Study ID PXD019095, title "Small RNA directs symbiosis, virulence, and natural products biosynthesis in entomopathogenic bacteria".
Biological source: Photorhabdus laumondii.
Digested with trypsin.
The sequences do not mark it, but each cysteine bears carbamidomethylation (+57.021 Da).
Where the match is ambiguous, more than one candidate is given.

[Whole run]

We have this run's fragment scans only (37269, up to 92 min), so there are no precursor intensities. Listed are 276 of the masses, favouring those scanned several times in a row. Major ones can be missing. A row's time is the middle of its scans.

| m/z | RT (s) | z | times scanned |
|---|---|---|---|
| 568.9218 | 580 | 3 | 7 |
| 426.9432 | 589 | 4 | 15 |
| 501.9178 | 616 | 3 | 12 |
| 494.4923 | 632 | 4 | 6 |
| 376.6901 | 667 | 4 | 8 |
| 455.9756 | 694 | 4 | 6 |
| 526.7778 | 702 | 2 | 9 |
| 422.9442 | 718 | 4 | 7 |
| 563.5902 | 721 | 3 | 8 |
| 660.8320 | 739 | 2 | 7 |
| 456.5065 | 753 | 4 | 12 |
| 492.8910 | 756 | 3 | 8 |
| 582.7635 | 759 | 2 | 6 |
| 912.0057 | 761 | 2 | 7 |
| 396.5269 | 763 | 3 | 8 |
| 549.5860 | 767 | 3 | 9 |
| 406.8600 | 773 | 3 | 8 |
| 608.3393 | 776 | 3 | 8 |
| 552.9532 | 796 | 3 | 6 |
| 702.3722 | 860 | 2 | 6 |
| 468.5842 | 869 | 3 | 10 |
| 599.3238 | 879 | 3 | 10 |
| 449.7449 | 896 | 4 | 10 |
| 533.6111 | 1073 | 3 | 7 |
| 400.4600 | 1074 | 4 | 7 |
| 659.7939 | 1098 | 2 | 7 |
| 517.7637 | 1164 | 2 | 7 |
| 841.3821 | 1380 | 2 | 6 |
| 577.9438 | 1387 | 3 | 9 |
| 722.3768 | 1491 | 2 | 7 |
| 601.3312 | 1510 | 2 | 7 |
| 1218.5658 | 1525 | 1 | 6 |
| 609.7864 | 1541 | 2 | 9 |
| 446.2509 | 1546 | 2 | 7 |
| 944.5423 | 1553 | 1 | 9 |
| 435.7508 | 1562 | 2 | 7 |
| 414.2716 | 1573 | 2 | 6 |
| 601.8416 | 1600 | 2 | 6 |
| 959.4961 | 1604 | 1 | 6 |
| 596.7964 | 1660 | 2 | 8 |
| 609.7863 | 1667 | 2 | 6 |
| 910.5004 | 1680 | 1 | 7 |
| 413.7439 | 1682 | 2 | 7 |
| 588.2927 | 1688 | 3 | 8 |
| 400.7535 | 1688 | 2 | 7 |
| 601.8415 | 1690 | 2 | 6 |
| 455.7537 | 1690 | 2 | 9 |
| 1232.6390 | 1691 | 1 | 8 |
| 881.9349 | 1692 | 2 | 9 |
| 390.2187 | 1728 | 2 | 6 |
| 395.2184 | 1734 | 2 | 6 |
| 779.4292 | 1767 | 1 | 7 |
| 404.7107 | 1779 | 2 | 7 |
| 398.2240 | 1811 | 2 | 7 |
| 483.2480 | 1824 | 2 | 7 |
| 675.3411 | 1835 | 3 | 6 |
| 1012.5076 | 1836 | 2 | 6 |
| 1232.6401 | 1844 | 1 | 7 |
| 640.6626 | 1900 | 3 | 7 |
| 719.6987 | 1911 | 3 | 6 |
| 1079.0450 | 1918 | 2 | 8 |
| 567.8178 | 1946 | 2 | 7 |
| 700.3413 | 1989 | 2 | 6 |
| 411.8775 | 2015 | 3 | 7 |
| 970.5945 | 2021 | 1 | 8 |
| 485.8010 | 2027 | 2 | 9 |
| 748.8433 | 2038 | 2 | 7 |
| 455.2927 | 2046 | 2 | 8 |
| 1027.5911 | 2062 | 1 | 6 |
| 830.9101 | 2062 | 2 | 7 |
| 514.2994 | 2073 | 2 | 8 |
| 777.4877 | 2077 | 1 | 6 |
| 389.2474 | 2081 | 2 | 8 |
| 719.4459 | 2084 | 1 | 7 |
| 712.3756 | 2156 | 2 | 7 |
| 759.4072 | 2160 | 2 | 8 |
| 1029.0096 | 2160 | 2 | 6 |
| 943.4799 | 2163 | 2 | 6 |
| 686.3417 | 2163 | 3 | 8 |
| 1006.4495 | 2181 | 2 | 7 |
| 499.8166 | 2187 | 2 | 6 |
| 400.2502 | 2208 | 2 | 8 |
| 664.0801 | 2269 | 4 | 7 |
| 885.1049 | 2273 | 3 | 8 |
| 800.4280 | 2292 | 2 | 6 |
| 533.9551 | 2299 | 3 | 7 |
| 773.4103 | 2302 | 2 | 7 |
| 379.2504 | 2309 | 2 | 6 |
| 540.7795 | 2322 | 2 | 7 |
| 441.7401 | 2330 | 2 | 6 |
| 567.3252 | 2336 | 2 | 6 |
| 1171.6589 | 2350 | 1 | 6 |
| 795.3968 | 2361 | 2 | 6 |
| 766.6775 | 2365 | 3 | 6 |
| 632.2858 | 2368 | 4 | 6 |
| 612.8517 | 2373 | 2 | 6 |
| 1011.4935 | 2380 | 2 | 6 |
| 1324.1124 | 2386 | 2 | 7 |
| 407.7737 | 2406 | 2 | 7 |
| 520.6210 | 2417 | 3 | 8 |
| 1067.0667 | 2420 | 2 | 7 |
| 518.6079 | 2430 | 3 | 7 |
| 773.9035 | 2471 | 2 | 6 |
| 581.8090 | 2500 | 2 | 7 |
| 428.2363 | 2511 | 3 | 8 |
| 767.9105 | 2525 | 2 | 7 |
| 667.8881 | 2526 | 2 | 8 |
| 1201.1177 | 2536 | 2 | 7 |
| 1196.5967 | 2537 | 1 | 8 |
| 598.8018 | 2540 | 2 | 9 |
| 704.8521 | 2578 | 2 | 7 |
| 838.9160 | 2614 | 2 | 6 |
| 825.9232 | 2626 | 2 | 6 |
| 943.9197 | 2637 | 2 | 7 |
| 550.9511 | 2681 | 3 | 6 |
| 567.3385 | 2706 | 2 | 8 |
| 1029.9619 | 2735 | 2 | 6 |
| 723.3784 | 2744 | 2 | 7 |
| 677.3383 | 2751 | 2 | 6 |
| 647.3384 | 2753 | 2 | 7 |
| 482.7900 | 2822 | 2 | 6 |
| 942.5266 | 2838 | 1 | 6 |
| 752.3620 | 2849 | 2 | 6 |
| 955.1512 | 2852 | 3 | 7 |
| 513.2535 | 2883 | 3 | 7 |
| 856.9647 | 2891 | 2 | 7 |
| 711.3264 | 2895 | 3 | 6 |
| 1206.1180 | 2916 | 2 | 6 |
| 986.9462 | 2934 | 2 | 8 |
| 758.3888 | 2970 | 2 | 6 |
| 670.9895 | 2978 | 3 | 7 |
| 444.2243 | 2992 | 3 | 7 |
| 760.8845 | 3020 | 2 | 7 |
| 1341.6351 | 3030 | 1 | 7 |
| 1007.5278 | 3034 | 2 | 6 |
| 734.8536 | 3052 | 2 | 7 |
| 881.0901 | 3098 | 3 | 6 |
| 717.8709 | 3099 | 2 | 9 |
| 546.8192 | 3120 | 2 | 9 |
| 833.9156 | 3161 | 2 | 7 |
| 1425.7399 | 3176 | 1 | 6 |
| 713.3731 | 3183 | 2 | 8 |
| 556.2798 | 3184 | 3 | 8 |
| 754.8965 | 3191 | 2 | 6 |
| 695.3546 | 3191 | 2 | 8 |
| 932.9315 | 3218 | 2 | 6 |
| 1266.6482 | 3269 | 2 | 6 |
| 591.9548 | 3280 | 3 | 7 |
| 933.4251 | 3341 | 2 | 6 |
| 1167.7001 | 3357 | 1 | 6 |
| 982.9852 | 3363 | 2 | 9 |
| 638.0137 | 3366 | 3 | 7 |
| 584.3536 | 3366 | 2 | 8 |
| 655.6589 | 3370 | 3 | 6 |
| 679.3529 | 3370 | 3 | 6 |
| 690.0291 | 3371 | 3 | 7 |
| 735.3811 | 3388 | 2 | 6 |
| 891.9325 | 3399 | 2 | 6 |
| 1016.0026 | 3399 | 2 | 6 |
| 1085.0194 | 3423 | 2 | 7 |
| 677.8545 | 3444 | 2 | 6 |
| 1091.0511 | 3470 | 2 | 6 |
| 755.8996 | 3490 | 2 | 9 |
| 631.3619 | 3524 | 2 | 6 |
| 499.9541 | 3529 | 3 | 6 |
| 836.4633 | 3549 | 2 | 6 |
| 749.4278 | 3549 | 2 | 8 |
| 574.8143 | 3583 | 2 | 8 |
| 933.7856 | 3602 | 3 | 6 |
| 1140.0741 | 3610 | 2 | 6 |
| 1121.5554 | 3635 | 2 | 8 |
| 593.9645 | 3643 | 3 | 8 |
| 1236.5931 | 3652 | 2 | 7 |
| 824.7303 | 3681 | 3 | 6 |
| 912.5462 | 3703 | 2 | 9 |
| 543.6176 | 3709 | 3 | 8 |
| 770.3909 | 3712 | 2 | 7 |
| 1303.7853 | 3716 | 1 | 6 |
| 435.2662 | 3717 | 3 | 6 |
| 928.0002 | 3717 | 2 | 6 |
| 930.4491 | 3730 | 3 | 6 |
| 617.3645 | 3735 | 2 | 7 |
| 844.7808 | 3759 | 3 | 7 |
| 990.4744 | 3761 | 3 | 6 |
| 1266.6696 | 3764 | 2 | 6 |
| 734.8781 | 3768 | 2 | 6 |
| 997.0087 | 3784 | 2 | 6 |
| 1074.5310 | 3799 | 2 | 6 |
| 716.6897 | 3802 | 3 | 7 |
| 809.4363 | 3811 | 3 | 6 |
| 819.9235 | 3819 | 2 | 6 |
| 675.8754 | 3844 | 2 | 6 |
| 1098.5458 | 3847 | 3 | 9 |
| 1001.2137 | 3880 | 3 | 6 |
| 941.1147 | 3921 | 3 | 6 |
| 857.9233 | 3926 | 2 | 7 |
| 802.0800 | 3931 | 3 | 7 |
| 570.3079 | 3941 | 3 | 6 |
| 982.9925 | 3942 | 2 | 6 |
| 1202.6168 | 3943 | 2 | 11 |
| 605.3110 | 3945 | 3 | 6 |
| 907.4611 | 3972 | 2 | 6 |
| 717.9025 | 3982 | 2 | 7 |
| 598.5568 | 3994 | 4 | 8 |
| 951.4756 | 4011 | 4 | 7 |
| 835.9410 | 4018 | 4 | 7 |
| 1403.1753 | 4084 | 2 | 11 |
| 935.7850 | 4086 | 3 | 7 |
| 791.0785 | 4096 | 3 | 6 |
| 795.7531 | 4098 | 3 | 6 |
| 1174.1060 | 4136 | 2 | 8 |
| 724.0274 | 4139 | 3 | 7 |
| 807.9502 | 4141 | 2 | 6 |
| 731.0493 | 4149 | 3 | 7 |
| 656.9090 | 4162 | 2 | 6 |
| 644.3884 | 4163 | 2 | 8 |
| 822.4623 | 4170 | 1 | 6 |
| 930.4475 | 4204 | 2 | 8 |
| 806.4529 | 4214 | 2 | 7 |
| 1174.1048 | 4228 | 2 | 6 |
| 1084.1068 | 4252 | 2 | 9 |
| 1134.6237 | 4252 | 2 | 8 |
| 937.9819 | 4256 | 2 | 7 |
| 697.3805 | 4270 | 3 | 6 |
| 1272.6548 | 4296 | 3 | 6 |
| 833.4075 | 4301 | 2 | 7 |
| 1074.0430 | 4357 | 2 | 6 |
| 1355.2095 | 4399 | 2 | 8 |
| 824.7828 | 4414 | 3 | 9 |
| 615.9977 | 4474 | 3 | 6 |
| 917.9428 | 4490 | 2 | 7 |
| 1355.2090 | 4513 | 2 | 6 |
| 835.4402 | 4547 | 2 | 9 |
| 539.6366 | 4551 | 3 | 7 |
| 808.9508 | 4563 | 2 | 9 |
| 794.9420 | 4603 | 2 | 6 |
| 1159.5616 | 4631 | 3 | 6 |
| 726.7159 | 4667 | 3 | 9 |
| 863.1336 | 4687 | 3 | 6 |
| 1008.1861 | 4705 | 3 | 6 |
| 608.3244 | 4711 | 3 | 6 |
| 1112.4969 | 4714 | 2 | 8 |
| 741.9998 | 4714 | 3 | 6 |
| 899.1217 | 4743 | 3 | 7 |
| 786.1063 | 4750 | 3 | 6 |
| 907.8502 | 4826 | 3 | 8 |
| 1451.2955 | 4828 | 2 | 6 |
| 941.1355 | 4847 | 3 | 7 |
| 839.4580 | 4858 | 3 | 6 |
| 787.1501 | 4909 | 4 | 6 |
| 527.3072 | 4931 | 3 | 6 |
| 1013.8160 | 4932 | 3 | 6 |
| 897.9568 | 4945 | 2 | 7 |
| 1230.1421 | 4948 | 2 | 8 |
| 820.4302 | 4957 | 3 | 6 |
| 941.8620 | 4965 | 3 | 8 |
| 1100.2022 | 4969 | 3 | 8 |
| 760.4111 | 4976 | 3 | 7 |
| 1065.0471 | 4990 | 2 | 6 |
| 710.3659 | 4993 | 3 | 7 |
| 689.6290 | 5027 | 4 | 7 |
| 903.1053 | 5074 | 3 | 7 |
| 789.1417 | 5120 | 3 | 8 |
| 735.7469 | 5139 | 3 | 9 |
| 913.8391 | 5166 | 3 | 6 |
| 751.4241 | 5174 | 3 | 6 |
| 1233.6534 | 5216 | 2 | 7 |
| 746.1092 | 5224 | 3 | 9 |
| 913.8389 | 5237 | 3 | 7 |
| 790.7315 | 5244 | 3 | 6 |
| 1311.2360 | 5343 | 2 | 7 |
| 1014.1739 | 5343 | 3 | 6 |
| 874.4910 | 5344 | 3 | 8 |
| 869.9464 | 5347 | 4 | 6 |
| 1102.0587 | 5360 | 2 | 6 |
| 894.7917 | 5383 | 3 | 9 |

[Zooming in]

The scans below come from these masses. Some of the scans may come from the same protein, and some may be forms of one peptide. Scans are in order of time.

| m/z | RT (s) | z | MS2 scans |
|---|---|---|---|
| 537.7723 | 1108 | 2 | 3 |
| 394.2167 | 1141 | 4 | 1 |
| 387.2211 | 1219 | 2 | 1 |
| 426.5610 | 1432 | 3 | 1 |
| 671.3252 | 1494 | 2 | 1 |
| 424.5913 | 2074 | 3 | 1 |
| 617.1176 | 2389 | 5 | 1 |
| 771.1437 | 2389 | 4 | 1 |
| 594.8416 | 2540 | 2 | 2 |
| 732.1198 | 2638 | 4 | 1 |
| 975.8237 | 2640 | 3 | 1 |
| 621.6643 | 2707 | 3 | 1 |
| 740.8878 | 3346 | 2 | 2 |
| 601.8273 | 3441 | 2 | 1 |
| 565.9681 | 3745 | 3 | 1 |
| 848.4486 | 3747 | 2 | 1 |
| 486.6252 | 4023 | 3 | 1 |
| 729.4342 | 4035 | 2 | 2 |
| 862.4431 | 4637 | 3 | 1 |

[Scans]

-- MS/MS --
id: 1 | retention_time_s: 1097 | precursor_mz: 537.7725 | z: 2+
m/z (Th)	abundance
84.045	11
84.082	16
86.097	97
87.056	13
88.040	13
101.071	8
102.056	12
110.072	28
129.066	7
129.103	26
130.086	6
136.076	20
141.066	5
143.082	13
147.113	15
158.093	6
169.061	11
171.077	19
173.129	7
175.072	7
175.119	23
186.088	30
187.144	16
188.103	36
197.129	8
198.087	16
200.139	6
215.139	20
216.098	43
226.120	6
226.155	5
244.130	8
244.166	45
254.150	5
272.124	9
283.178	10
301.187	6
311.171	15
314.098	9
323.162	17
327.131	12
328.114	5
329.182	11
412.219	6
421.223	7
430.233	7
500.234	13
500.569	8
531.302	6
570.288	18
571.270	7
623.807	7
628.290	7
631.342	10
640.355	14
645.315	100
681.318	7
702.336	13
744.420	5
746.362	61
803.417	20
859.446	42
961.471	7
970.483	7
First choice: NTLTPNQMR, probability 99%
Fragment annotation:
* 84.045 = Imm-Q-NH3
* 86.097 = Imm-L/I
* 87.056 = a(1)
* 101.071 = Imm-Q
* 158.093 = y(1)-NH3
* 175.119 = y(1)
* 187.144 = internal TL-CO
* 188.103 = a(2)
* 197.129 = internal TL-H2O
* 198.087 = b(2)-H2O
* 215.139 = internal TL
* 216.098 = b(2)
* 301.187 = a(3)
* 311.171 = b(3)-H2O
* 323.162 = y(5)^2
* 329.182 = b(3)
* 412.219 = b(4)-H2O
* 421.223 = y(7)-H2O^2
* 430.233 = b(4)
* 628.290 = y(5)-NH3
* 645.315 = y(5)
* 746.362 = y(6)
* 859.446 = y(7)

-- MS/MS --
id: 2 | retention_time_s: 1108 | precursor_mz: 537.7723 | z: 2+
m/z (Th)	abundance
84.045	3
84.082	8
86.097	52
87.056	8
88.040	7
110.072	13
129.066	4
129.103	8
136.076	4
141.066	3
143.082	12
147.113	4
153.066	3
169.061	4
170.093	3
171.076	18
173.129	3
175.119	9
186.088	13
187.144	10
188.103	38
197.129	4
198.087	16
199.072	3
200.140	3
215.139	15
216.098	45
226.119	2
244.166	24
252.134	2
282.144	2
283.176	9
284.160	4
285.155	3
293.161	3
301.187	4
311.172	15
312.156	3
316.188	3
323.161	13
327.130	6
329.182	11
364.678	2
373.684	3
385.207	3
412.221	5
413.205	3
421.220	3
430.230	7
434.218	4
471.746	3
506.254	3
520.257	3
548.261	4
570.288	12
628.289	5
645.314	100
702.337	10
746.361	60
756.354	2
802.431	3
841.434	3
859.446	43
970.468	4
Same precursor as scan 1 and at about the same time. Recurring here: scan 1's b(2), b(3), b(4), y(1), y(5), y(5)^2, y(6) and y(7).
First choice: NTLTPNQMR, probability 99%
Fragment annotation:
* 84.045 = Imm-Q-NH3
* 86.097 = Imm-L/I
* 87.056 = a(1)
* 175.119 = y(1)
* 187.144 = internal TL-CO
* 188.103 = a(2)
* 197.129 = internal TL-H2O
* 198.087 = b(2)-H2O
* 199.072 = b(2)-NH3
* 215.139 = internal TL
* 216.098 = b(2)
* 301.187 = a(3)
* 311.172 = b(3)-H2O
* 312.156 = b(3)-NH3
* 316.188 = internal TLT
* 323.161 = y(5)^2
* 329.182 = b(3)
* 364.678 = y(6)-H2O^2
* 373.684 = y(6)^2
* 412.221 = b(4)-H2O
* 413.205 = b(4)-NH3
* 421.220 = y(7)-H2O^2
* 430.230 = b(4)
* 434.218 = y(3)
* 471.746 = y(8)-H2O^2
* 548.261 = y(4)
* 628.289 = y(5)-NH3
* 645.314 = y(5)
* 746.361 = y(6)
* 841.434 = y(7)-H2O
* 859.446 = y(7)

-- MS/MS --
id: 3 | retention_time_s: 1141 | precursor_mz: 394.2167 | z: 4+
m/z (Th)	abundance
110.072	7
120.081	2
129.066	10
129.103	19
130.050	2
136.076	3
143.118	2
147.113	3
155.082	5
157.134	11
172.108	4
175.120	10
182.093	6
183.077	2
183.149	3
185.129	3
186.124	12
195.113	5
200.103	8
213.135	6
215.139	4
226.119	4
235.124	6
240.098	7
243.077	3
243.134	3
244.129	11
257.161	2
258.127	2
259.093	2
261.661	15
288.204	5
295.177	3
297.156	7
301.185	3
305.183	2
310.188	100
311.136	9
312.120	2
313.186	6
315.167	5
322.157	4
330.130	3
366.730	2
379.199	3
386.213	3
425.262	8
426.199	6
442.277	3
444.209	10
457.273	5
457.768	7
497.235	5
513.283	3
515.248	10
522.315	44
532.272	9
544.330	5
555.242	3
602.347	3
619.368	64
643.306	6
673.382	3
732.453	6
First choice: GKEEAQQALPPHLR, probability 99%
Fragment annotation:
* 110.072 = Imm-H
* 157.134 = internal AL-CO
* 172.108 = internal AQ-CO
* 175.120 = y(1)
* 185.129 = internal AL
* 186.124 = b(2)
* 195.113 = internal PP
* 200.103 = internal AQ
* 213.135 = y(3)^2
* 235.124 = internal PH
* 258.127 = b(5)^2
* 259.093 = internal EE
* 261.661 = y(4)^2
* 288.204 = y(2)
* 297.156 = b(3)-H2O
* 310.188 = y(5)^2
* 312.120 = internal EEA-H2O
* 313.186 = internal QAL
* 315.167 = b(3)
* 322.157 = b(6)^2
* 330.130 = internal EEA
* 366.730 = y(6)^2
* 425.262 = y(3)
* 426.199 = b(4)-H2O
* 444.209 = b(4)
* 457.768 = y(8)-NH3^2
* 497.235 = b(5)-H2O
* 515.248 = b(5)
* 522.315 = y(4)
* 602.347 = y(5)-NH3
* 619.368 = y(5)
* 643.306 = b(6)
* 732.453 = y(6)

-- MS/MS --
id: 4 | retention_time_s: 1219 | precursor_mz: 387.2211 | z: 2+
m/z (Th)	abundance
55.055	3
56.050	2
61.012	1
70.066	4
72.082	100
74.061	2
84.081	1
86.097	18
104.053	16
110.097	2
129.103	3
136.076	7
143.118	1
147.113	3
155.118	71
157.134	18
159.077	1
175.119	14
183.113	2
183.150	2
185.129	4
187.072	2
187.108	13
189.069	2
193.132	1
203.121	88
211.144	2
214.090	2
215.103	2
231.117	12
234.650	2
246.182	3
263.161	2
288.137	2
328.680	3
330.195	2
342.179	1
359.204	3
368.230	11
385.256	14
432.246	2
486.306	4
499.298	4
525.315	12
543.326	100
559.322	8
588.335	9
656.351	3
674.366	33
First choice: VMGTPIR, probability 99%
Fragment annotation:
* 70.066 = Imm-P
* 72.082 = Imm-V
* 74.061 = Imm-T
* 86.097 = Imm-L/I
* 104.053 = Imm-M
* 159.077 = internal GT
* 175.119 = y(1)
* 183.150 = internal PI-CO
* 189.069 = internal MG
* 203.121 = a(2)
* 211.144 = internal PI
* 231.117 = b(2)
* 234.650 = y(4)-H2O^2
* 263.161 = y(5)-H2O^2
* 288.137 = b(3)
* 328.680 = y(6)-H2O^2
* 368.230 = y(3)-NH3
* 385.256 = y(3)
* 486.306 = y(4)
* 525.315 = y(5)-H2O
* 543.326 = y(5)
* 656.351 = y(6)-H2O
* 674.366 = y(6)

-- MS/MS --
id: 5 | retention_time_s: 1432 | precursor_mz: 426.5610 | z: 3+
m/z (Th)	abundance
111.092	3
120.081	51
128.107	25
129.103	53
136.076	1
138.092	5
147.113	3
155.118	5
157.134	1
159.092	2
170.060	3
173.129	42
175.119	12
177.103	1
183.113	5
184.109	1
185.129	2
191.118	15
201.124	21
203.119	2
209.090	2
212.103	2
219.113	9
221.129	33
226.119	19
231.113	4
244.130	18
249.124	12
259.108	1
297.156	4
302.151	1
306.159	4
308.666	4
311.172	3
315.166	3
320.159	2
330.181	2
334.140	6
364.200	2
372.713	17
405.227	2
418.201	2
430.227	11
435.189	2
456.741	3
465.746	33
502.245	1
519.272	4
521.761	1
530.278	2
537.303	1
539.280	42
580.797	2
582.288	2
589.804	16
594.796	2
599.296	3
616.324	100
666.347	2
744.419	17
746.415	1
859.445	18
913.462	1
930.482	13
First choice: VTFADKPNVMR, probability 99%
Fragment annotation:
* 120.081 = Imm-F
* 173.129 = a(2)
* 175.119 = y(1)
* 183.113 = b(2)-H2O
* 184.109 = internal PN-CO
* 191.118 = internal FA-CO
* 201.124 = b(2)
* 203.119 = y(3)^2
* 212.103 = internal PN
* 219.113 = internal FA
* 221.129 = internal TF-CO
* 231.113 = internal VM
* 244.130 = internal DK
* 249.124 = internal TF
* 302.151 = internal TFA-H2O
* 306.159 = y(2)
* 308.666 = y(5)^2
* 311.172 = internal PNV
* 315.166 = internal ADK
* 320.159 = internal TFA
* 330.181 = b(3)-H2O
* 334.140 = internal FAD
* 364.200 = y(6)-NH3^2
* 372.713 = y(6)^2
* 405.227 = y(3)
* 430.227 = y(7)^2
* 435.189 = internal TFAD
* 456.741 = y(8)-H2O^2
* 465.746 = y(8)^2
* 502.245 = y(4)-NH3
* 519.272 = y(4)
* 530.278 = y(9)-H2O^2
* 539.280 = y(9)^2
* 580.797 = y(10)-H2O^2
* 589.804 = y(10)^2
* 599.296 = y(5)-NH3
* 616.324 = y(5)
* 744.419 = y(6)
* 859.445 = y(7)
* 913.462 = y(8)-NH3
* 930.482 = y(8)

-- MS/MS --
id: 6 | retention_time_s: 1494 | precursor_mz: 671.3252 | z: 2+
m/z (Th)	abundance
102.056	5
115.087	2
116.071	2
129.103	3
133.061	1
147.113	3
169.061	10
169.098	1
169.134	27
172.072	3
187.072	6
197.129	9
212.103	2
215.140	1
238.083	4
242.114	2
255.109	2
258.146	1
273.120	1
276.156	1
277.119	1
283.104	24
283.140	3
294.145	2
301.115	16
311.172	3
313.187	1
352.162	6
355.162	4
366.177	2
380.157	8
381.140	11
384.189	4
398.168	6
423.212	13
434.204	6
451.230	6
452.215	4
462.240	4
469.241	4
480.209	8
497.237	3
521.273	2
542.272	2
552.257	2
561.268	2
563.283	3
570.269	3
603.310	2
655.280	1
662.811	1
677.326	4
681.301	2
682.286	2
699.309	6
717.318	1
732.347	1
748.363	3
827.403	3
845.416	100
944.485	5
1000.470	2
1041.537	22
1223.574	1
First choice: EGNPVPANTWEK, probability 99%
Fragment annotation:
* 102.056 = a(1)
* 129.103 = y(1)-H2O
* 147.113 = y(1)
* 169.061 = b(2)-H2O
* 169.098 = internal PA
* 169.134 = internal PV-CO
* 172.072 = internal GN
* 187.072 = b(2)
* 197.129 = internal PV
* 212.103 = internal NP
* 258.146 = y(2)-H2O
* 273.120 = a(3)
* 276.156 = y(2)
* 283.104 = b(3)-H2O
* 283.140 = internal PAN
* 301.115 = b(3)
* 311.172 = internal NPV
* 380.157 = b(4)-H2O
* 381.140 = b(4)-NH3
* 384.189 = internal PANT
* 398.168 = b(4)
* 423.212 = y(7)^2
* 462.240 = y(3)
* 469.241 = a(5)
* 480.209 = b(5)-NH3
* 497.237 = b(5)
* 521.273 = y(9)^2
* 563.283 = y(4)
* 570.269 = internal PANTW
* 662.811 = parent-NH3^2
* 677.326 = y(5)
* 699.309 = internal PANTWE
* 748.363 = y(6)
* 827.403 = y(7)-H2O
* 845.416 = y(7)
* 944.485 = y(8)
* 1041.537 = y(9)

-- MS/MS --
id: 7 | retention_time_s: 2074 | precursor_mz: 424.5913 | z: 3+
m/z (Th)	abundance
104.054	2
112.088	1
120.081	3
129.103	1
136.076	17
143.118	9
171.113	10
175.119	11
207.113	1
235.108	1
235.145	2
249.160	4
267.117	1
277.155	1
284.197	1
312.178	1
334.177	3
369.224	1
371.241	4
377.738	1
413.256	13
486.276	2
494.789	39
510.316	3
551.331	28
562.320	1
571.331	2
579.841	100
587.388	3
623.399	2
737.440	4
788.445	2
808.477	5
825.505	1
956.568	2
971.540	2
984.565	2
First choice: LGLYANIRPVR, probability 99%
Fragment annotation:
* 112.088 = Imm-R-NH3
* 136.076 = Imm-Y
* 143.118 = a(2)
* 171.113 = b(2)
* 175.119 = y(1)
* 207.113 = internal YA-CO
* 235.108 = internal YA
* 249.160 = internal LY-CO
* 277.155 = internal LY
* 284.197 = b(3)
* 334.177 = internal GLY
* 369.224 = y(6)-NH3^2
* 371.241 = y(3)
* 377.738 = y(6)^2
* 413.256 = y(7)^2
* 486.276 = y(8)-NH3^2
* 494.789 = y(8)^2
* 510.316 = y(4)-NH3
* 551.331 = y(9)^2
* 571.331 = y(10)-NH3^2
* 579.841 = y(10)^2
* 623.399 = y(5)-NH3
* 737.440 = y(6)-NH3
* 808.477 = y(7)-NH3
* 825.505 = y(7)
* 971.540 = y(8)-NH3

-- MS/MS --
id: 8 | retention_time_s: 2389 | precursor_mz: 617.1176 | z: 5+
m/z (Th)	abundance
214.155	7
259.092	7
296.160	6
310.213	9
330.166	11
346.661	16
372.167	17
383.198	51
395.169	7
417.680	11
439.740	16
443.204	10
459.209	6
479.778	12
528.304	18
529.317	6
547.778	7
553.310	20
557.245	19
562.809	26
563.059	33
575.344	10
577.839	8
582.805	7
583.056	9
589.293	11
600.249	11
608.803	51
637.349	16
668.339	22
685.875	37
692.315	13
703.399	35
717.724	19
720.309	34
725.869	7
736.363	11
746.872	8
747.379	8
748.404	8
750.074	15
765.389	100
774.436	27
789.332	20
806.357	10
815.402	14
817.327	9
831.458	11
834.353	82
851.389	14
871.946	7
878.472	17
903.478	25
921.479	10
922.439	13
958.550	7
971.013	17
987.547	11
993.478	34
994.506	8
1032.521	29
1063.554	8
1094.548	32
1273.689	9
First choice: YAHAGGYNPPIVVIHGNQVTDLPDSYKR, probability 99%
Fragment annotation:
* 310.213 = internal PIV
* 330.166 = internal TDL
* 372.167 = b(3)
* 383.198 = y(6)^2
* 417.680 = b(8)^2
* 439.740 = y(7)^2
* 443.204 = b(4)
* 547.778 = y(9)^2
* 553.310 = y(4)
* 557.245 = b(6)
* 668.339 = y(5)
* 692.315 = a(7)
* 717.724 = y(19)^3
* 720.309 = b(7)
* 746.872 = y(13)^2
* 747.379 = y(6)-H2O
* 750.074 = y(20)^3
* 765.389 = y(6)
* 806.357 = a(8)
* 815.402 = y(14)^2
* 817.327 = b(8)-NH3
* 834.353 = b(8)
* 871.946 = y(15)^2
* 878.472 = y(7)
* 921.479 = y(16)^2
* 971.013 = y(17)^2
* 994.506 = b(19)^2
* 1094.548 = y(9)

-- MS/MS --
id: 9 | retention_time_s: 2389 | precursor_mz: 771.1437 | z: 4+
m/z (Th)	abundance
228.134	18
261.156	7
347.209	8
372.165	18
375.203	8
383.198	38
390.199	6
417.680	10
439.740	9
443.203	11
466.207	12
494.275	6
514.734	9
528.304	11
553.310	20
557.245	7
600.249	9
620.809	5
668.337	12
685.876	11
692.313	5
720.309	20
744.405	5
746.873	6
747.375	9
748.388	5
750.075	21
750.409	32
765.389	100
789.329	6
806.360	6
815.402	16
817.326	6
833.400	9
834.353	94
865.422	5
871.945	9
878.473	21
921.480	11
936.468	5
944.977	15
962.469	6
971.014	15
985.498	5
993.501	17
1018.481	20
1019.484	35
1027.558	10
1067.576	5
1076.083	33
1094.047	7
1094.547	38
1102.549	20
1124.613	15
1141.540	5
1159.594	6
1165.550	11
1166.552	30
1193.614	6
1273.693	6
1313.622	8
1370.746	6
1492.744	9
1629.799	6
The same neutral mass as scan 8, in a different charge state and at about the same time. Shared peaks include that scan's y(7)^2, y(9), y(13)^2, y(14)^2, y(15)^2, y(16)^2, y(17)^2 and y(20)^3.
First choice: YAHAGGYNPPIVVIHGNQVTDLPDSYKR, probability 99%
Fragment annotation:
* 372.165 = b(3)
* 383.198 = y(6)^2
* 417.680 = b(8)^2
* 439.740 = y(7)^2
* 443.203 = b(4)
* 466.207 = b(9)^2
* 514.734 = b(10)^2
* 553.310 = y(4)
* 557.245 = b(6)
* 620.809 = b(12)^2
* 668.337 = y(5)
* 692.313 = a(7)
* 720.309 = b(7)
* 746.873 = y(13)^2
* 747.375 = y(6)-H2O
* 748.388 = y(6)-H2O M+1
* 750.075 = y(20)^3
* 750.409 = y(20)^3 M+1
* 765.389 = y(6)
* 806.360 = a(8)
* 815.402 = y(14)^2
* 817.326 = b(8)-NH3
* 834.353 = b(8)
* 871.945 = y(15)^2
* 878.473 = y(7)
* 921.480 = y(16)^2
* 936.468 = b(18)-NH3^2
* 944.977 = b(18)^2
* 971.014 = y(17)^2
* 985.498 = b(19)-H2O^2
* 993.501 = y(8)
* 1027.558 = y(18)^2
* 1067.576 = y(19)-NH3^2
* 1076.083 = y(19)^2
* 1094.547 = y(9)
* 1102.549 = b(21)^2
* 1124.613 = y(20)^2
* 1141.540 = b(11)
* 1193.614 = y(10)
* 1492.744 = y(13)
* 1629.799 = y(14)
Another precursor seems to contribute: GGLFFGQSEQVENK (2+), giving b(3) 228.134, y(2) 261.156, b(4) 375.203, y(3) 390.199, y(7) 833.400, y(9) 1018.481, y(10) 1165.550

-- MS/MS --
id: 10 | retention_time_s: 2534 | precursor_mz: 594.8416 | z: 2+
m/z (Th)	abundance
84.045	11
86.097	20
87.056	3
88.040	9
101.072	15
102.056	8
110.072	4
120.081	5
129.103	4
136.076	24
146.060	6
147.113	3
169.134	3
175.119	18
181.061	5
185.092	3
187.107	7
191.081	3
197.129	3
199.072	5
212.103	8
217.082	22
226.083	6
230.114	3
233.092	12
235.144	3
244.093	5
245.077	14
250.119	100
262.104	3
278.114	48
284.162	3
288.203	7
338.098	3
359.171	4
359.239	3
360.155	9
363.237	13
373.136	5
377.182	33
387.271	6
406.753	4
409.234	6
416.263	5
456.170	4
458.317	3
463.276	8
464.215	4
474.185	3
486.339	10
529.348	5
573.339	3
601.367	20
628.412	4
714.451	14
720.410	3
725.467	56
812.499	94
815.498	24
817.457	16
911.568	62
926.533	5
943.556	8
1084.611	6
First choice: NYVSPVIQLR, probability 99%
Fragment annotation:
* 84.045 = Imm-Q-NH3
* 86.097 = Imm-L/I
* 87.056 = a(1)
* 101.072 = Imm-Q
* 136.076 = Imm-Y
* 169.134 = internal PV-CO
* 175.119 = y(1)
* 185.092 = internal SP
* 187.107 = internal VS
* 197.129 = internal PV
* 250.119 = a(2)
* 278.114 = b(2)
* 284.162 = internal VSP
* 288.203 = y(2)
* 359.171 = b(3)-H2O
* 360.155 = b(3)-NH3
* 363.237 = y(6)^2
* 377.182 = b(3)
* 406.753 = y(7)^2
* 416.263 = y(3)
* 464.215 = b(4)
* 529.348 = y(4)
* 628.412 = y(5)
* 725.467 = y(6)
* 812.499 = y(7)
* 911.568 = y(8)
Another precursor seems to contribute: ENEPFDVALR (2+), giving b(2) 244.093, y(3) 359.239, b(3) 373.136, y(5) 573.339, y(6) 720.410, y(7) 817.457

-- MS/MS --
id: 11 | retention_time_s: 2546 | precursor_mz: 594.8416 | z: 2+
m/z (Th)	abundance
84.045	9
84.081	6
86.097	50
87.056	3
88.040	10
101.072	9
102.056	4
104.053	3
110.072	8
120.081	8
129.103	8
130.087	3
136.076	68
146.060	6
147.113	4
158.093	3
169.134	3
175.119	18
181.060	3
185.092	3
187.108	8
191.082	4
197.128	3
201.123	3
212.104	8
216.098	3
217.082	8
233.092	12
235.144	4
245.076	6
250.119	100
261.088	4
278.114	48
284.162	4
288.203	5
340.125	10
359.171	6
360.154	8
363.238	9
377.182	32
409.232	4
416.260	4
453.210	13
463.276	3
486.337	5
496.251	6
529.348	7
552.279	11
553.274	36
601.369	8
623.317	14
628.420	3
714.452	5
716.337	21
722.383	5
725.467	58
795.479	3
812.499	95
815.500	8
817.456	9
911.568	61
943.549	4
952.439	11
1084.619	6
The same precursor as scan 10 and at about the same time. The peaks in common include that scan's y(2), y(3), y(4), y(5), y(6), y(6)^2, y(7) and y(8).
First choice: NYVSPVIQLR, probability 99%
Fragment annotation:
* 84.045 = Imm-Q-NH3
* 86.097 = Imm-L/I
* 87.056 = a(1)
* 101.072 = Imm-Q
* 136.076 = Imm-Y
* 158.093 = y(1)-NH3
* 169.134 = internal PV-CO
* 175.119 = y(1)
* 185.092 = internal SP
* 187.108 = internal VS
* 197.128 = internal PV
* 250.119 = a(2)
* 261.088 = b(2)-NH3
* 278.114 = b(2)
* 284.162 = internal VSP
* 288.203 = y(2)
* 359.171 = b(3)-H2O
* 360.154 = b(3)-NH3
* 363.238 = y(6)^2
* 377.182 = b(3)
* 416.260 = y(3)
* 529.348 = y(4)
* 628.420 = y(5)
* 725.467 = y(6)
* 795.479 = y(7)-NH3
* 812.499 = y(7)
* 911.568 = y(8)

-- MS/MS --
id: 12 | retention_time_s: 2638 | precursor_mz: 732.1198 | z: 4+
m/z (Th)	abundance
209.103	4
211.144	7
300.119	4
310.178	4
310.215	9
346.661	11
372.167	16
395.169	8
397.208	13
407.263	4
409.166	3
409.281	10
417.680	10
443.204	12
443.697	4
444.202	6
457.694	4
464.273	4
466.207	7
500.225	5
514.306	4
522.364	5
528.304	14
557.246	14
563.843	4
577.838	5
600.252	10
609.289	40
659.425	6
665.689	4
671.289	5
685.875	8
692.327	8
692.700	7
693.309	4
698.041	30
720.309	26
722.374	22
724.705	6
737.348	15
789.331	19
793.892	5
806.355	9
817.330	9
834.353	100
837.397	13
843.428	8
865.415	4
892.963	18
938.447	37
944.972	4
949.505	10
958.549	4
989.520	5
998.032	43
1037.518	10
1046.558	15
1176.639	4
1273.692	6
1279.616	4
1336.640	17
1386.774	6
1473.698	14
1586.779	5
Relative to scan 9, the neutral mass is about 156.10 Da lighter. The peaks in common include that scan's b(3), b(4), b(6), b(7), b(8), b(8)^2, b(9)^2 and b(18)^2. Moved by the same mass: scan 9's y(4) to 397.208 (y(3) here), y(6) to 609.289 (y(5) here), y(7) to 722.374 (y(6) here), y(8) to 837.397 (y(7) here), y(9) to 938.447 (y(8) here).
First choice: YAHAGGYNPPIVVIHGNQVTDLPDSYK, probability 99%
Fragment annotation:
* 209.103 = internal AH
* 211.144 = internal PI
* 300.119 = internal PDS
* 310.178 = y(2)
* 310.215 = internal PIV
* 372.167 = b(3)
* 397.208 = y(3)
* 407.263 = internal PPIV
* 409.166 = b(8)-NH3^2
* 409.281 = internal PIVV
* 417.680 = b(8)^2
* 443.204 = b(4)
* 444.202 = internal QVTD
* 457.694 = b(9)-NH3^2
* 466.207 = b(9)^2
* 500.225 = b(5)
* 522.364 = internal PIVVI
* 557.246 = b(6)
* 609.289 = y(5)
* 659.425 = internal PIVVIH
* 665.689 = y(18)^3
* 698.041 = y(19)^3
* 720.309 = b(7)
* 722.374 = y(6)
* 737.348 = y(13)^2
* 793.892 = y(14)^2
* 806.355 = a(8)
* 817.330 = b(8)-NH3
* 834.353 = b(8)
* 837.397 = y(7)
* 843.428 = y(15)^2
* 892.963 = y(16)^2
* 938.447 = y(8)
* 944.972 = b(18)^2
* 949.505 = y(17)^2
* 989.520 = y(18)-NH3^2
* 998.032 = y(18)^2
* 1037.518 = y(9)
* 1046.558 = y(19)^2
* 1279.616 = y(11)
* 1336.640 = y(12)
* 1473.698 = y(13)
* 1586.779 = y(14)

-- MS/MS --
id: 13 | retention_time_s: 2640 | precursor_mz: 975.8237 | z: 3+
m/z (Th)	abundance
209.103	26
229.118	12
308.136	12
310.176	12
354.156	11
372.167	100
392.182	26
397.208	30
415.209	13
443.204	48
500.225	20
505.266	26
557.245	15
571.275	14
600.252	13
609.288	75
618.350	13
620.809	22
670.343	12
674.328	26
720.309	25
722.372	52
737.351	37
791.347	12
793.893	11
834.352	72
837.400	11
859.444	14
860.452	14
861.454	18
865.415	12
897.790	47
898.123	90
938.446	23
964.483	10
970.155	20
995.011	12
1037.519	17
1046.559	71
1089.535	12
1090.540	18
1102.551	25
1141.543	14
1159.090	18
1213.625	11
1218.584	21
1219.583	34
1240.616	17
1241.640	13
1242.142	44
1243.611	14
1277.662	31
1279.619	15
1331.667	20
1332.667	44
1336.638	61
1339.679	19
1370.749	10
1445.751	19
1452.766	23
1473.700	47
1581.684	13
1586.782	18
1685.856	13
Same neutral mass as scan 12, in a different charge state and at about the same time. Recurring here: scan 12's y(9), y(11), y(12), y(13), y(13)^2, y(14), y(14)^2 and y(19)^2.
First choice: YAHAGGYNPPIVVIHGNQVTDLPDSYK, probability 99%
Fragment annotation:
* 209.103 = internal AH
* 229.118 = internal DL
* 310.176 = y(2)
* 354.156 = b(3)-H2O
* 372.167 = b(3)
* 397.208 = y(3)
* 415.209 = a(4)
* 443.204 = b(4)
* 500.225 = b(5)
* 557.245 = b(6)
* 571.275 = b(11)^2
* 609.288 = y(5)
* 620.809 = b(12)^2
* 670.343 = b(13)^2
* 720.309 = b(7)
* 722.372 = y(6)
* 737.351 = y(13)^2
* 793.893 = y(14)^2
* 834.352 = b(8)
* 837.400 = y(7)
* 897.790 = y(25)^3
* 898.123 = y(25)^3 M+1
* 938.446 = y(8)
* 970.155 = parent-NH3^3
* 1037.519 = y(9)
* 1046.559 = y(19)^2
* 1102.551 = b(21)^2
* 1141.543 = b(11)
* 1159.090 = b(22)^2
* 1213.625 = y(22)^2
* 1240.616 = b(12)
* 1241.640 = b(12) M+1
* 1242.142 = y(23)^2
* 1277.662 = y(24)^2
* 1279.619 = y(11)
* 1336.638 = y(12)
* 1339.679 = b(13)
* 1452.766 = b(14)
* 1473.700 = y(13)
* 1586.782 = y(14)
* 1685.856 = y(15)

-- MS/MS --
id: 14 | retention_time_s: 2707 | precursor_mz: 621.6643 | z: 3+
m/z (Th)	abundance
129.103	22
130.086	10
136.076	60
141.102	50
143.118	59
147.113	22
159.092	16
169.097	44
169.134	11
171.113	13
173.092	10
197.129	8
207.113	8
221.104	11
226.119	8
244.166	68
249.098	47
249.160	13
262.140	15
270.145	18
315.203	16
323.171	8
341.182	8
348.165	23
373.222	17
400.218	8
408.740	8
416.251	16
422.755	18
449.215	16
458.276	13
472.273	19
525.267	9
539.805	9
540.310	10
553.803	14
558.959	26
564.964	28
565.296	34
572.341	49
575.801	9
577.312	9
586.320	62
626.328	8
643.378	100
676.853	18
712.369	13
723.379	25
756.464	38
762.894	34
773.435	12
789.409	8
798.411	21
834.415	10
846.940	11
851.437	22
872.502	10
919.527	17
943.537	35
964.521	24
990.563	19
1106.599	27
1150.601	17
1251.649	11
First choice: GIPATATTWLQHPNIDK, probability 99%
Fragment annotation:
* 129.103 = y(1)-H2O
* 130.086 = y(1)-NH3
* 143.118 = a(2)
* 147.113 = y(1)
* 159.092 = Imm-W
* 171.113 = b(2)
* 262.140 = y(2)
* 270.145 = internal PAT
* 341.182 = internal PATA
* 564.964 = y(15)^3
* 565.296 = internal WLQH
* 575.801 = y(9)^2
* 586.320 = y(5)
* 626.328 = y(10)^2
* 676.853 = y(11)^2
* 712.369 = y(12)^2
* 723.379 = y(6)
* 762.894 = y(13)^2
* 789.409 = y(14)-H2O^2
* 798.411 = y(14)^2
* 834.415 = y(7)-NH3
* 846.940 = y(15)^2
* 851.437 = y(7)
* 964.521 = y(8)
* 1150.601 = y(9)
* 1251.649 = y(10)

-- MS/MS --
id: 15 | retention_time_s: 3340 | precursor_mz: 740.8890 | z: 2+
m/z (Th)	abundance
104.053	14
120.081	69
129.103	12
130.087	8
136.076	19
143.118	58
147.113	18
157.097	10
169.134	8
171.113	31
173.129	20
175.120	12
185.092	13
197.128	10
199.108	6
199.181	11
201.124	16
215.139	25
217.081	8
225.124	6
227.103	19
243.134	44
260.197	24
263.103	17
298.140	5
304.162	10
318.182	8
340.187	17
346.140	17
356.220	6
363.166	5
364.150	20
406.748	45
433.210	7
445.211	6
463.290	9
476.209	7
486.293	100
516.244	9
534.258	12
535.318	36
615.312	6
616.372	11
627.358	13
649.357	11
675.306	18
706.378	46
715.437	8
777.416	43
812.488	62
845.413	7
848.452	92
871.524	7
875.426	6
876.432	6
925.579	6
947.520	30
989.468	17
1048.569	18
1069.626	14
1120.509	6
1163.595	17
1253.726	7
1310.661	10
First choice: GIFDTVAAGYPEIK, probability 99%
Fragment annotation:
* 120.081 = Imm-F
* 129.103 = y(1)-H2O
* 130.087 = y(1)-NH3
* 136.076 = Imm-Y
* 143.118 = a(2)
* 147.113 = y(1)
* 171.113 = b(2)
* 199.108 = internal PE-CO
* 215.139 = internal EI-CO
* 217.081 = internal DT
* 225.124 = internal EI-H2O
* 227.103 = internal PE
* 243.134 = internal EI
* 260.197 = y(2)
* 263.103 = internal FD
* 318.182 = b(3)
* 340.187 = internal PEI
* 346.140 = internal FDT-H2O
* 363.166 = internal AAGY
* 364.150 = internal FDT
* 433.210 = b(4)
* 486.293 = y(4)
* 516.244 = b(5)-H2O
* 534.258 = b(5)
* 615.312 = b(6)-H2O
* 649.357 = y(5)
* 706.378 = y(6)
* 777.416 = y(7)
* 848.452 = y(8)
* 947.520 = y(9)
* 1048.569 = y(10)
* 1163.595 = y(11)
* 1310.661 = y(12)
Another precursor seems to contribute: TVMSEMGYAMMGSGIAQGEDR (3+), giving y(1) 175.120, b(2) 201.124, y(4) 476.209, y(6) 675.306, y(8) 845.413, y(10) 989.468, y(11) 1120.509

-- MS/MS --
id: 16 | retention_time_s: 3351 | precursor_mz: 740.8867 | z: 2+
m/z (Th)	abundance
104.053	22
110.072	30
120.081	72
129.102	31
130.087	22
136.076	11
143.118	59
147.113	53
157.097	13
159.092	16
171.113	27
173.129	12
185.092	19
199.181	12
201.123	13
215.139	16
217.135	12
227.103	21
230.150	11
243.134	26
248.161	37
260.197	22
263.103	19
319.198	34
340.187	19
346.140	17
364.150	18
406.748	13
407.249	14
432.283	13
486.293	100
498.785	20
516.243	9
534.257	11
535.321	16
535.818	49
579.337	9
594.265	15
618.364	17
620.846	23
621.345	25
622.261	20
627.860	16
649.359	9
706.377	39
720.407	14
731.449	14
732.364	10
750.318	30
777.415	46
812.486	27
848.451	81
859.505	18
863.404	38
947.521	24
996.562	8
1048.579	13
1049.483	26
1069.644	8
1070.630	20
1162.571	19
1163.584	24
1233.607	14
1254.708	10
Same precursor as scan 15 and at about the same time. The peaks in common include scan 15's y(1), y(2), y(4), y(5), y(6), y(7), y(8) and y(9).
First choice: GIFDTVAAGYPEIK, probability 99%
Fragment annotation:
* 120.081 = Imm-F
* 129.102 = y(1)-H2O
* 130.087 = y(1)-NH3
* 136.076 = Imm-Y
* 143.118 = a(2)
* 147.113 = y(1)
* 171.113 = b(2)
* 173.129 = internal TV-CO
* 201.123 = internal TV
* 215.139 = internal EI-CO
* 227.103 = internal PE
* 243.134 = internal EI
* 260.197 = y(2)
* 263.103 = internal FD
* 340.187 = internal PEI
* 346.140 = internal FDT-H2O
* 364.150 = internal FDT
* 486.293 = y(4)
* 516.243 = b(5)-H2O
* 534.257 = b(5)
* 649.359 = y(5)
* 706.377 = y(6)
* 777.415 = y(7)
* 848.451 = y(8)
* 947.521 = y(9)

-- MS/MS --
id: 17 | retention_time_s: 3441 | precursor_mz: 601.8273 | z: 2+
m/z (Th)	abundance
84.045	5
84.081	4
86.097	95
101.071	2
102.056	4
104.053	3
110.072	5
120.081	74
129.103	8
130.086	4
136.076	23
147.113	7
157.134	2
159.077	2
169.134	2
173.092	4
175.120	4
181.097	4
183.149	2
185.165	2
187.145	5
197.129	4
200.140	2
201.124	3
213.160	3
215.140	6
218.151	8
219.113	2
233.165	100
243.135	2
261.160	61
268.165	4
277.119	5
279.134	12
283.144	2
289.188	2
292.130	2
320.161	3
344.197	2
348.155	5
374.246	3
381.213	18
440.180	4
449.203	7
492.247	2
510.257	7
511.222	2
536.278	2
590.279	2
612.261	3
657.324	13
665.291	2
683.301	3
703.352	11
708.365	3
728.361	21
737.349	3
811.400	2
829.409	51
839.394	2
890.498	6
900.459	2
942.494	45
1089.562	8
First choice: LFITAFEYAK, probability 99%
Fragment annotation:
* 84.045 = Imm-E-H2O
* 84.081 = Imm-K-NH3
* 86.097 = Imm-L/I
* 102.056 = Imm-E
* 120.081 = Imm-F
* 129.103 = y(1)-H2O
* 130.086 = y(1)-NH3
* 136.076 = Imm-Y
* 147.113 = y(1)
* 173.092 = internal TA
* 187.145 = internal IT-CO
* 197.129 = internal IT-H2O
* 200.140 = y(2)-H2O
* 201.124 = y(2)-NH3
* 215.140 = internal IT
* 218.151 = y(2)
* 219.113 = internal AF
* 233.165 = a(2)
* 261.160 = b(2)
* 277.119 = internal FE
* 320.161 = y(5)-H2O^2
* 348.155 = internal AFE
* 374.246 = b(3)
* 381.213 = y(3)
* 440.180 = internal FEY
* 449.203 = internal TAFE
* 492.247 = y(4)-H2O
* 510.257 = y(4)
* 511.222 = internal AFEY
* 536.278 = y(9)-H2O^2
* 657.324 = y(5)
* 728.361 = y(6)
* 811.400 = y(7)-H2O
* 829.409 = y(7)
* 942.494 = y(8)
* 1089.562 = y(9)

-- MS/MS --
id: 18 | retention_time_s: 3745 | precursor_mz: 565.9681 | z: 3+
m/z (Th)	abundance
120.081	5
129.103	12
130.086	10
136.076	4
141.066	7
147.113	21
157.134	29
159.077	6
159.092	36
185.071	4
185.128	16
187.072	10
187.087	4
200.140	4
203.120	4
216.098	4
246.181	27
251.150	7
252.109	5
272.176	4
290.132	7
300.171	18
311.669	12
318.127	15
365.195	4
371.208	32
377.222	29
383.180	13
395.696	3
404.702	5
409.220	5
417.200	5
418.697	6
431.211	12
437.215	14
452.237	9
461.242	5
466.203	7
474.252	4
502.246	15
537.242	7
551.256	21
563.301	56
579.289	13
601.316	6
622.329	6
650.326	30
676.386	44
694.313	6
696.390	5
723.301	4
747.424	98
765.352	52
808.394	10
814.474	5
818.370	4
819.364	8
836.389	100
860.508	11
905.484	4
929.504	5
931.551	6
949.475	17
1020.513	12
First choice: ADIHNVDAIALWMVK, probability 99%
Fragment annotation:
* 129.103 = y(1)-H2O
* 130.086 = y(1)-NH3
* 147.113 = y(1)
* 157.134 = internal AI-CO
* 159.077 = a(2)
* 159.092 = Imm-W
* 185.128 = internal AI
* 187.072 = b(2)
* 246.181 = y(2)
* 251.150 = internal IH
* 252.109 = internal HN
* 272.176 = internal LW-CO
* 290.132 = internal WM-CO
* 300.171 = internal LW
* 318.127 = internal WM
* 365.195 = internal IHN
* 371.208 = internal ALW
* 377.222 = y(3)
* 383.180 = b(7)^2
* 409.220 = a(4)
* 417.200 = internal WMV
* 418.697 = b(8)^2
* 431.211 = internal LWM
* 437.215 = b(4)
* 466.203 = internal HNVD
* 502.246 = b(10)-NH3^2
* 551.256 = b(5)
* 563.301 = y(4)
* 622.329 = a(6)
* 650.326 = b(6)
* 676.386 = y(5)
* 747.424 = y(6)
* 765.352 = b(7)
* 808.394 = a(8)
* 819.364 = b(8)-NH3
* 836.389 = b(8)
* 860.508 = y(7)
* 931.551 = y(8)
* 949.475 = b(9)
* 1020.513 = b(10)

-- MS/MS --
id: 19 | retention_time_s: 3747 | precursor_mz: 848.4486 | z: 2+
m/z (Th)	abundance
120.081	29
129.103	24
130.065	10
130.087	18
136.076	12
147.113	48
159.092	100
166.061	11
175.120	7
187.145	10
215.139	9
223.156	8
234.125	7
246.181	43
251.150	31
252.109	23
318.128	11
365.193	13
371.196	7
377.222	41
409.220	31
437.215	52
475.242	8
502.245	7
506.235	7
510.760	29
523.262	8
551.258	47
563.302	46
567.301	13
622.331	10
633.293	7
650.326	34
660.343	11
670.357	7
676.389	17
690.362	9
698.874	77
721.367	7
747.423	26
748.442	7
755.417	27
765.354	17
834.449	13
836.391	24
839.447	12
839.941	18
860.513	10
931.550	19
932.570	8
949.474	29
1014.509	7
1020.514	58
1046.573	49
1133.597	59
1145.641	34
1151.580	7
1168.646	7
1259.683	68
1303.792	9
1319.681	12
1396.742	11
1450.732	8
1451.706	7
Same neutral mass as scan 18, at another charge and at about the same time. The peaks in common include that scan's y(1), y(2), y(3), y(4), y(5), y(6), y(7) and y(8).
First choice: ADIHNVDAIALWMVK, probability 99%
Fragment annotation:
* 129.103 = y(1)-H2O
* 130.087 = y(1)-NH3
* 147.113 = y(1)
* 159.092 = Imm-W
* 223.156 = internal IH-CO
* 246.181 = y(2)
* 251.150 = internal IH
* 252.109 = internal HN
* 318.128 = internal WM
* 365.193 = internal IHN
* 371.196 = internal DAIA
* 377.222 = y(3)
* 409.220 = a(4)
* 437.215 = b(4)
* 475.242 = b(9)^2
* 502.245 = b(10)-NH3^2
* 510.760 = b(10)^2
* 523.262 = a(5)
* 551.258 = b(5)
* 563.302 = y(4)
* 567.301 = b(11)^2
* 622.331 = a(6)
* 650.326 = b(6)
* 660.343 = b(12)^2
* 676.389 = y(5)
* 690.362 = y(12)-NH3^2
* 698.874 = y(12)^2
* 747.423 = y(6)
* 755.417 = y(13)^2
* 765.354 = b(7)
* 836.391 = b(8)
* 839.447 = parent-H2O^2
* 839.941 = parent-NH3^2
* 860.513 = y(7)
* 931.550 = y(8)
* 949.474 = b(9)
* 1020.514 = b(10)
* 1046.573 = y(9)
* 1133.597 = b(11)
* 1145.641 = y(10)
* 1259.683 = y(11)
* 1319.681 = b(12)
* 1396.742 = y(12)

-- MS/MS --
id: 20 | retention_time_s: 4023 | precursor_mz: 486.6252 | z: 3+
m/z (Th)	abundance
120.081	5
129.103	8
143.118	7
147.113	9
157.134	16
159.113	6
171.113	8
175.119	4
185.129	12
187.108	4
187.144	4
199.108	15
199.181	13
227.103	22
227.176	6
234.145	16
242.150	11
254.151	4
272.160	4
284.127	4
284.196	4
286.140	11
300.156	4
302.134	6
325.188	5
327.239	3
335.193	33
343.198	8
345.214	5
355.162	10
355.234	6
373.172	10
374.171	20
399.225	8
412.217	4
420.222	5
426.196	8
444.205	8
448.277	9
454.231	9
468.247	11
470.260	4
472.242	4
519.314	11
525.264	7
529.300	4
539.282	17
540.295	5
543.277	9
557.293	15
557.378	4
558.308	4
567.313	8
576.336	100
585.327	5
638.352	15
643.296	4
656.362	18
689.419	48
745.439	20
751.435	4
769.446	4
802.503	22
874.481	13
First choice: IASVDAVLLGAITSK, probability 99%
Fragment annotation:
* 129.103 = y(1)-H2O
* 143.118 = internal AV-CO
* 147.113 = y(1)
* 157.134 = a(2)
* 159.113 = internal SV-CO
* 171.113 = internal AV
* 185.129 = b(2)
* 187.108 = internal SV
* 199.181 = internal LL-CO
* 227.176 = internal LL
* 234.145 = y(2)
* 242.150 = internal LGA
* 254.151 = b(3)-H2O
* 272.160 = b(3)
* 284.127 = internal SVD-H2O
* 284.196 = internal AVL
* 286.140 = internal VDA
* 302.134 = internal SVD
* 335.193 = y(3)
* 343.198 = internal GAIT
* 345.214 = y(7)^2
* 355.234 = internal LLGA
* 373.172 = internal ASVD
* 399.225 = internal DAVL
* 448.277 = y(4)
* 468.247 = b(5)-H2O
* 519.314 = y(5)
* 529.300 = a(6)
* 539.282 = b(6)-H2O
* 557.293 = b(6)
* 576.336 = y(6)
* 638.352 = b(7)-H2O
* 656.362 = b(7)
* 689.419 = y(7)
* 751.435 = b(8)-H2O
* 769.446 = b(8)
* 802.503 = y(8)

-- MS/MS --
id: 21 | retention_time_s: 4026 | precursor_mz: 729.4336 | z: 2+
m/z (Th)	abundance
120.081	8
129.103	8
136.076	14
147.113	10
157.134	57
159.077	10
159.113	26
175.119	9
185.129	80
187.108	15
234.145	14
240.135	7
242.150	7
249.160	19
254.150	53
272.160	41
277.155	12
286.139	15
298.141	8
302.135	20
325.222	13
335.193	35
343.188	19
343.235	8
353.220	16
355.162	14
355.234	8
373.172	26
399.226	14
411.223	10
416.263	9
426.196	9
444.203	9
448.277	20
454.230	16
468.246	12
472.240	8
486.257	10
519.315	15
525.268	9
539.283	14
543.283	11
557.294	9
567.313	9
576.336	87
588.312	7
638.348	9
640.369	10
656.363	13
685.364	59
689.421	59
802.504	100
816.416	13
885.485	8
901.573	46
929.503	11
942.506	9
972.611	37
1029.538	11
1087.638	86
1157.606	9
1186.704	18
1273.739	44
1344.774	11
Same neutral mass as scan 20, in a different charge state and at about the same time. Shared peaks include that scan's y(1), y(2), y(3), y(4), y(5), y(6), y(7) and y(8).
First choice: IASVDAVLLGAITSK, probability 99%
Fragment annotation:
* 129.103 = y(1)-H2O
* 147.113 = y(1)
* 157.134 = a(2)
* 159.077 = internal AS
* 159.113 = internal SV-CO
* 185.129 = b(2)
* 187.108 = internal SV
* 234.145 = y(2)
* 242.150 = internal LGA
* 254.150 = b(3)-H2O
* 272.160 = b(3)
* 286.139 = internal VDA
* 302.135 = internal SVD
* 335.193 = y(3)
* 353.220 = b(4)-H2O
* 355.234 = internal LLGA
* 373.172 = internal ASVD
* 399.226 = internal DAVL
* 448.277 = y(4)
* 468.246 = b(5)-H2O
* 486.257 = b(5)
* 519.315 = y(5)
* 539.283 = b(6)-H2O
* 557.294 = b(6)
* 576.336 = y(6)
* 638.348 = b(7)-H2O
* 656.363 = b(7)
* 689.421 = y(7)
* 802.504 = y(8)
* 901.573 = y(9)
* 972.611 = y(10)
* 1087.638 = y(11)
* 1186.704 = y(12)
* 1273.739 = y(13)
* 1344.774 = y(14)
Another precursor seems to contribute: YLEPEAIIVGASGSLPGDLQR (3+), giving y(1) 175.119, b(2) 277.155, y(3) 416.263, y(5) 588.312, y(6) 685.364, b(7) 816.416, y(8) 885.485, b(8) 929.503, y(9) 942.506, y(10) 1029.538, y(12) 1157.606

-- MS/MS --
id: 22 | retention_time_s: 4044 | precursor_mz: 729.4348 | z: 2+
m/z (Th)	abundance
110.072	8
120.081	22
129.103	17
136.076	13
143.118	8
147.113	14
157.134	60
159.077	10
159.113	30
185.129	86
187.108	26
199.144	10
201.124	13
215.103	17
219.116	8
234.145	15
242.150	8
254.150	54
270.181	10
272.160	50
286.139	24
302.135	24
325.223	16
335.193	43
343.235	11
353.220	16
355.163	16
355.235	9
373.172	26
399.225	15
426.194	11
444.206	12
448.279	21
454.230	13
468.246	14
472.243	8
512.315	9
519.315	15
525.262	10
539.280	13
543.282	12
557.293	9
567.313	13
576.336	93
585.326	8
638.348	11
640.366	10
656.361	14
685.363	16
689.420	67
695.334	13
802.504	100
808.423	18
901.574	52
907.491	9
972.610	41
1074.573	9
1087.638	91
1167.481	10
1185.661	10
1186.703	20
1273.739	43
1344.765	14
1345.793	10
Same neutral mass as scan 20, at another charge and at about the same time. The peaks in common include that scan's y(1), y(2), y(3), y(4), y(5), y(6), y(7) and y(8).
First choice: IASVDAVLLGAITSK, probability 99%
Fragment annotation:
* 129.103 = y(1)-H2O
* 147.113 = y(1)
* 157.134 = a(2)
* 159.077 = internal AS
* 159.113 = internal SV-CO
* 185.129 = b(2)
* 187.108 = internal SV
* 215.103 = internal VD
* 234.145 = y(2)
* 242.150 = internal LGA
* 254.150 = b(3)-H2O
* 272.160 = b(3)
* 286.139 = internal VDA
* 302.135 = internal SVD
* 335.193 = y(3)
* 353.220 = b(4)-H2O
* 355.235 = internal LLGA
* 373.172 = internal ASVD
* 399.225 = internal DAVL
* 448.279 = y(4)
* 468.246 = b(5)-H2O
* 519.315 = y(5)
* 539.280 = b(6)-H2O
* 557.293 = b(6)
* 576.336 = y(6)
* 638.348 = b(7)-H2O
* 656.361 = b(7)
* 689.420 = y(7)
* 802.504 = y(8)
* 901.574 = y(9)
* 972.610 = y(10)
* 1087.638 = y(11)
* 1186.703 = y(12)
* 1273.739 = y(13)
* 1344.765 = y(14)

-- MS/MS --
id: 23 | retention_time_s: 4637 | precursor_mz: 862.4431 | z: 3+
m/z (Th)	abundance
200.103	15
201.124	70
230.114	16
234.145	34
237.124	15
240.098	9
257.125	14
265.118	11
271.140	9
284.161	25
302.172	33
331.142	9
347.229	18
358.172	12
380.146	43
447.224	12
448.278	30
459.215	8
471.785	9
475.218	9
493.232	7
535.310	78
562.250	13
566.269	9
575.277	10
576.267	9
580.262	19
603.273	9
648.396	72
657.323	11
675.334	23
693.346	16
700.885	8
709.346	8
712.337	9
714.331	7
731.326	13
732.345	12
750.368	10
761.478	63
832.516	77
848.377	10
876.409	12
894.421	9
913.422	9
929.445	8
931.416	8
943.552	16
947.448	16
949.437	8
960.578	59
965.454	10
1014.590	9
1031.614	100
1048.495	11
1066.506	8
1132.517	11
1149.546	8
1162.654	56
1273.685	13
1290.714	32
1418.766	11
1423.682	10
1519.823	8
First choice: TVTYDLGGSATTQQMAQAIISTLSK, probability 99%
Fragment annotation:
* 200.103 = internal AQ
* 201.124 = b(2)
* 230.114 = internal TQ
* 234.145 = y(2)
* 237.124 = internal TY-CO
* 257.125 = internal QQ
* 265.118 = internal TY
* 271.140 = internal AQA
* 284.161 = b(3)-H2O
* 302.172 = b(3)
* 331.142 = internal QMA
* 347.229 = y(3)
* 358.172 = internal TQQ
* 380.146 = internal TYD
* 447.224 = b(4)-H2O
* 448.278 = y(4)
* 459.215 = internal TTQQ
* 471.785 = y(9)-H2O^2
* 493.232 = internal TYDL
* 535.310 = y(5)
* 562.250 = b(5)-H2O
* 580.262 = b(5)
* 648.396 = y(6)
* 675.334 = b(6)-H2O
* 693.346 = b(6)
* 700.885 = y(13)-H2O^2
* 750.368 = b(7)
* 761.478 = y(7)
* 832.516 = y(8)
* 876.409 = b(9)-H2O
* 894.421 = b(9)
* 943.552 = y(9)-NH3
* 947.448 = b(10)-H2O
* 960.578 = y(9)
* 965.454 = b(10)
* 1014.590 = y(10)-NH3
* 1031.614 = y(10)
* 1048.495 = b(11)-H2O
* 1066.506 = b(11)
* 1149.546 = b(12)-H2O
* 1162.654 = y(11)
* 1273.685 = y(12)-NH3
* 1290.714 = y(12)
* 1418.766 = y(13)
* 1423.682 = b(14)
* 1519.823 = y(14)

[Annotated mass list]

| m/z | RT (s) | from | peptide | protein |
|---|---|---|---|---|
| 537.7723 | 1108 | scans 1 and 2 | NTLTPNQMR | der |
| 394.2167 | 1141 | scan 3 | GKEEAQQALPPHLR | Isocitrate/isopropylmalate dehydrogenase family protein (A0A6L9JSR8) |
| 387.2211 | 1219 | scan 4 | VMGTPIR | der |
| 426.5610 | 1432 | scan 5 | VTFADKPNVMR | Isocitrate/isopropylmalate dehydrogenase family protein (A0A6L9JSR8) |
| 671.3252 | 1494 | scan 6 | EGNPVPANTWEK | Isocitrate/isopropylmalate dehydrogenase family protein (A0A6L9JSR8) |
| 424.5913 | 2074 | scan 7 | LGLYANIRPVR | Isocitrate/isopropylmalate dehydrogenase family protein (A0A6L9JSR8) |
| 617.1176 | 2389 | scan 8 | YAHAGGYNPPIVVIHGNQVTDLPDSYKR | der |
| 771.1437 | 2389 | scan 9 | YAHAGGYNPPIVVIHGNQVTDLPDSYKR | der |
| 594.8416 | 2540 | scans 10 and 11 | NYVSPVIQLR | Isocitrate/isopropylmalate dehydrogenase family protein (A0A6L9JSR8) |
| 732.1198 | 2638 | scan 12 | YAHAGGYNPPIVVIHGNQVTDLPDSYK | der |
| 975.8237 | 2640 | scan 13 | YAHAGGYNPPIVVIHGNQVTDLPDSYK | der |
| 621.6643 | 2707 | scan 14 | GIPATATTWLQHPNIDK | Isocitrate/isopropylmalate dehydrogenase family protein (A0A6L9JSR8) |
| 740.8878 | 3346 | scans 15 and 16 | GIFDTVAAGYPEIK | Isocitrate/isopropylmalate dehydrogenase family protein (A0A6L9JSR8) |
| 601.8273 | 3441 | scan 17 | LFITAFEYAK | Isocitrate/isopropylmalate dehydrogenase family protein (A0A6L9JSR8) |
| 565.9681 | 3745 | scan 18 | ADIHNVDAIALWMVK | Isocitrate/isopropylmalate dehydrogenase family protein (A0A6L9JSR8) |
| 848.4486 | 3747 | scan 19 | ADIHNVDAIALWMVK | Isocitrate/isopropylmalate dehydrogenase family protein (A0A6L9JSR8) |
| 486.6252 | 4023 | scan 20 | IASVDAVLLGAITSK | Isocitrate/isopropylmalate dehydrogenase family protein (A0A6L9JSR8) |
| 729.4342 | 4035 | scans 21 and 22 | IASVDAVLLGAITSK | Isocitrate/isopropylmalate dehydrogenase family protein (A0A6L9JSR8) |
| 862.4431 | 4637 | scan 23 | TVTYDLGGSATTQQMAQAIISTLSK | Isocitrate/isopropylmalate dehydrogenase family protein (A0A6L9JSR8) |

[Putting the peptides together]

- Scans 1, 2, 4, 8, 9, 12 and 13: 4 peptides of GTPase Der (der, Q7N702). These scans cover residues 413-440, 452-458 and 473-481 of its 493 residues.
- Scans 3, 5, 6, 7, 10, 11, 14, 15, 16, 17, 18, 19, 20, 21, 22 and 23: 11 peptides of Isocitrate/isopropylmalate dehydrogenase family protein (GPY51_18835, A0A6L9JSR8). These scans cover residues 47-87, 92-101, 104-114, 143-159, 180-189, 196-206, 214-242 and 340-364 of its 721 residues.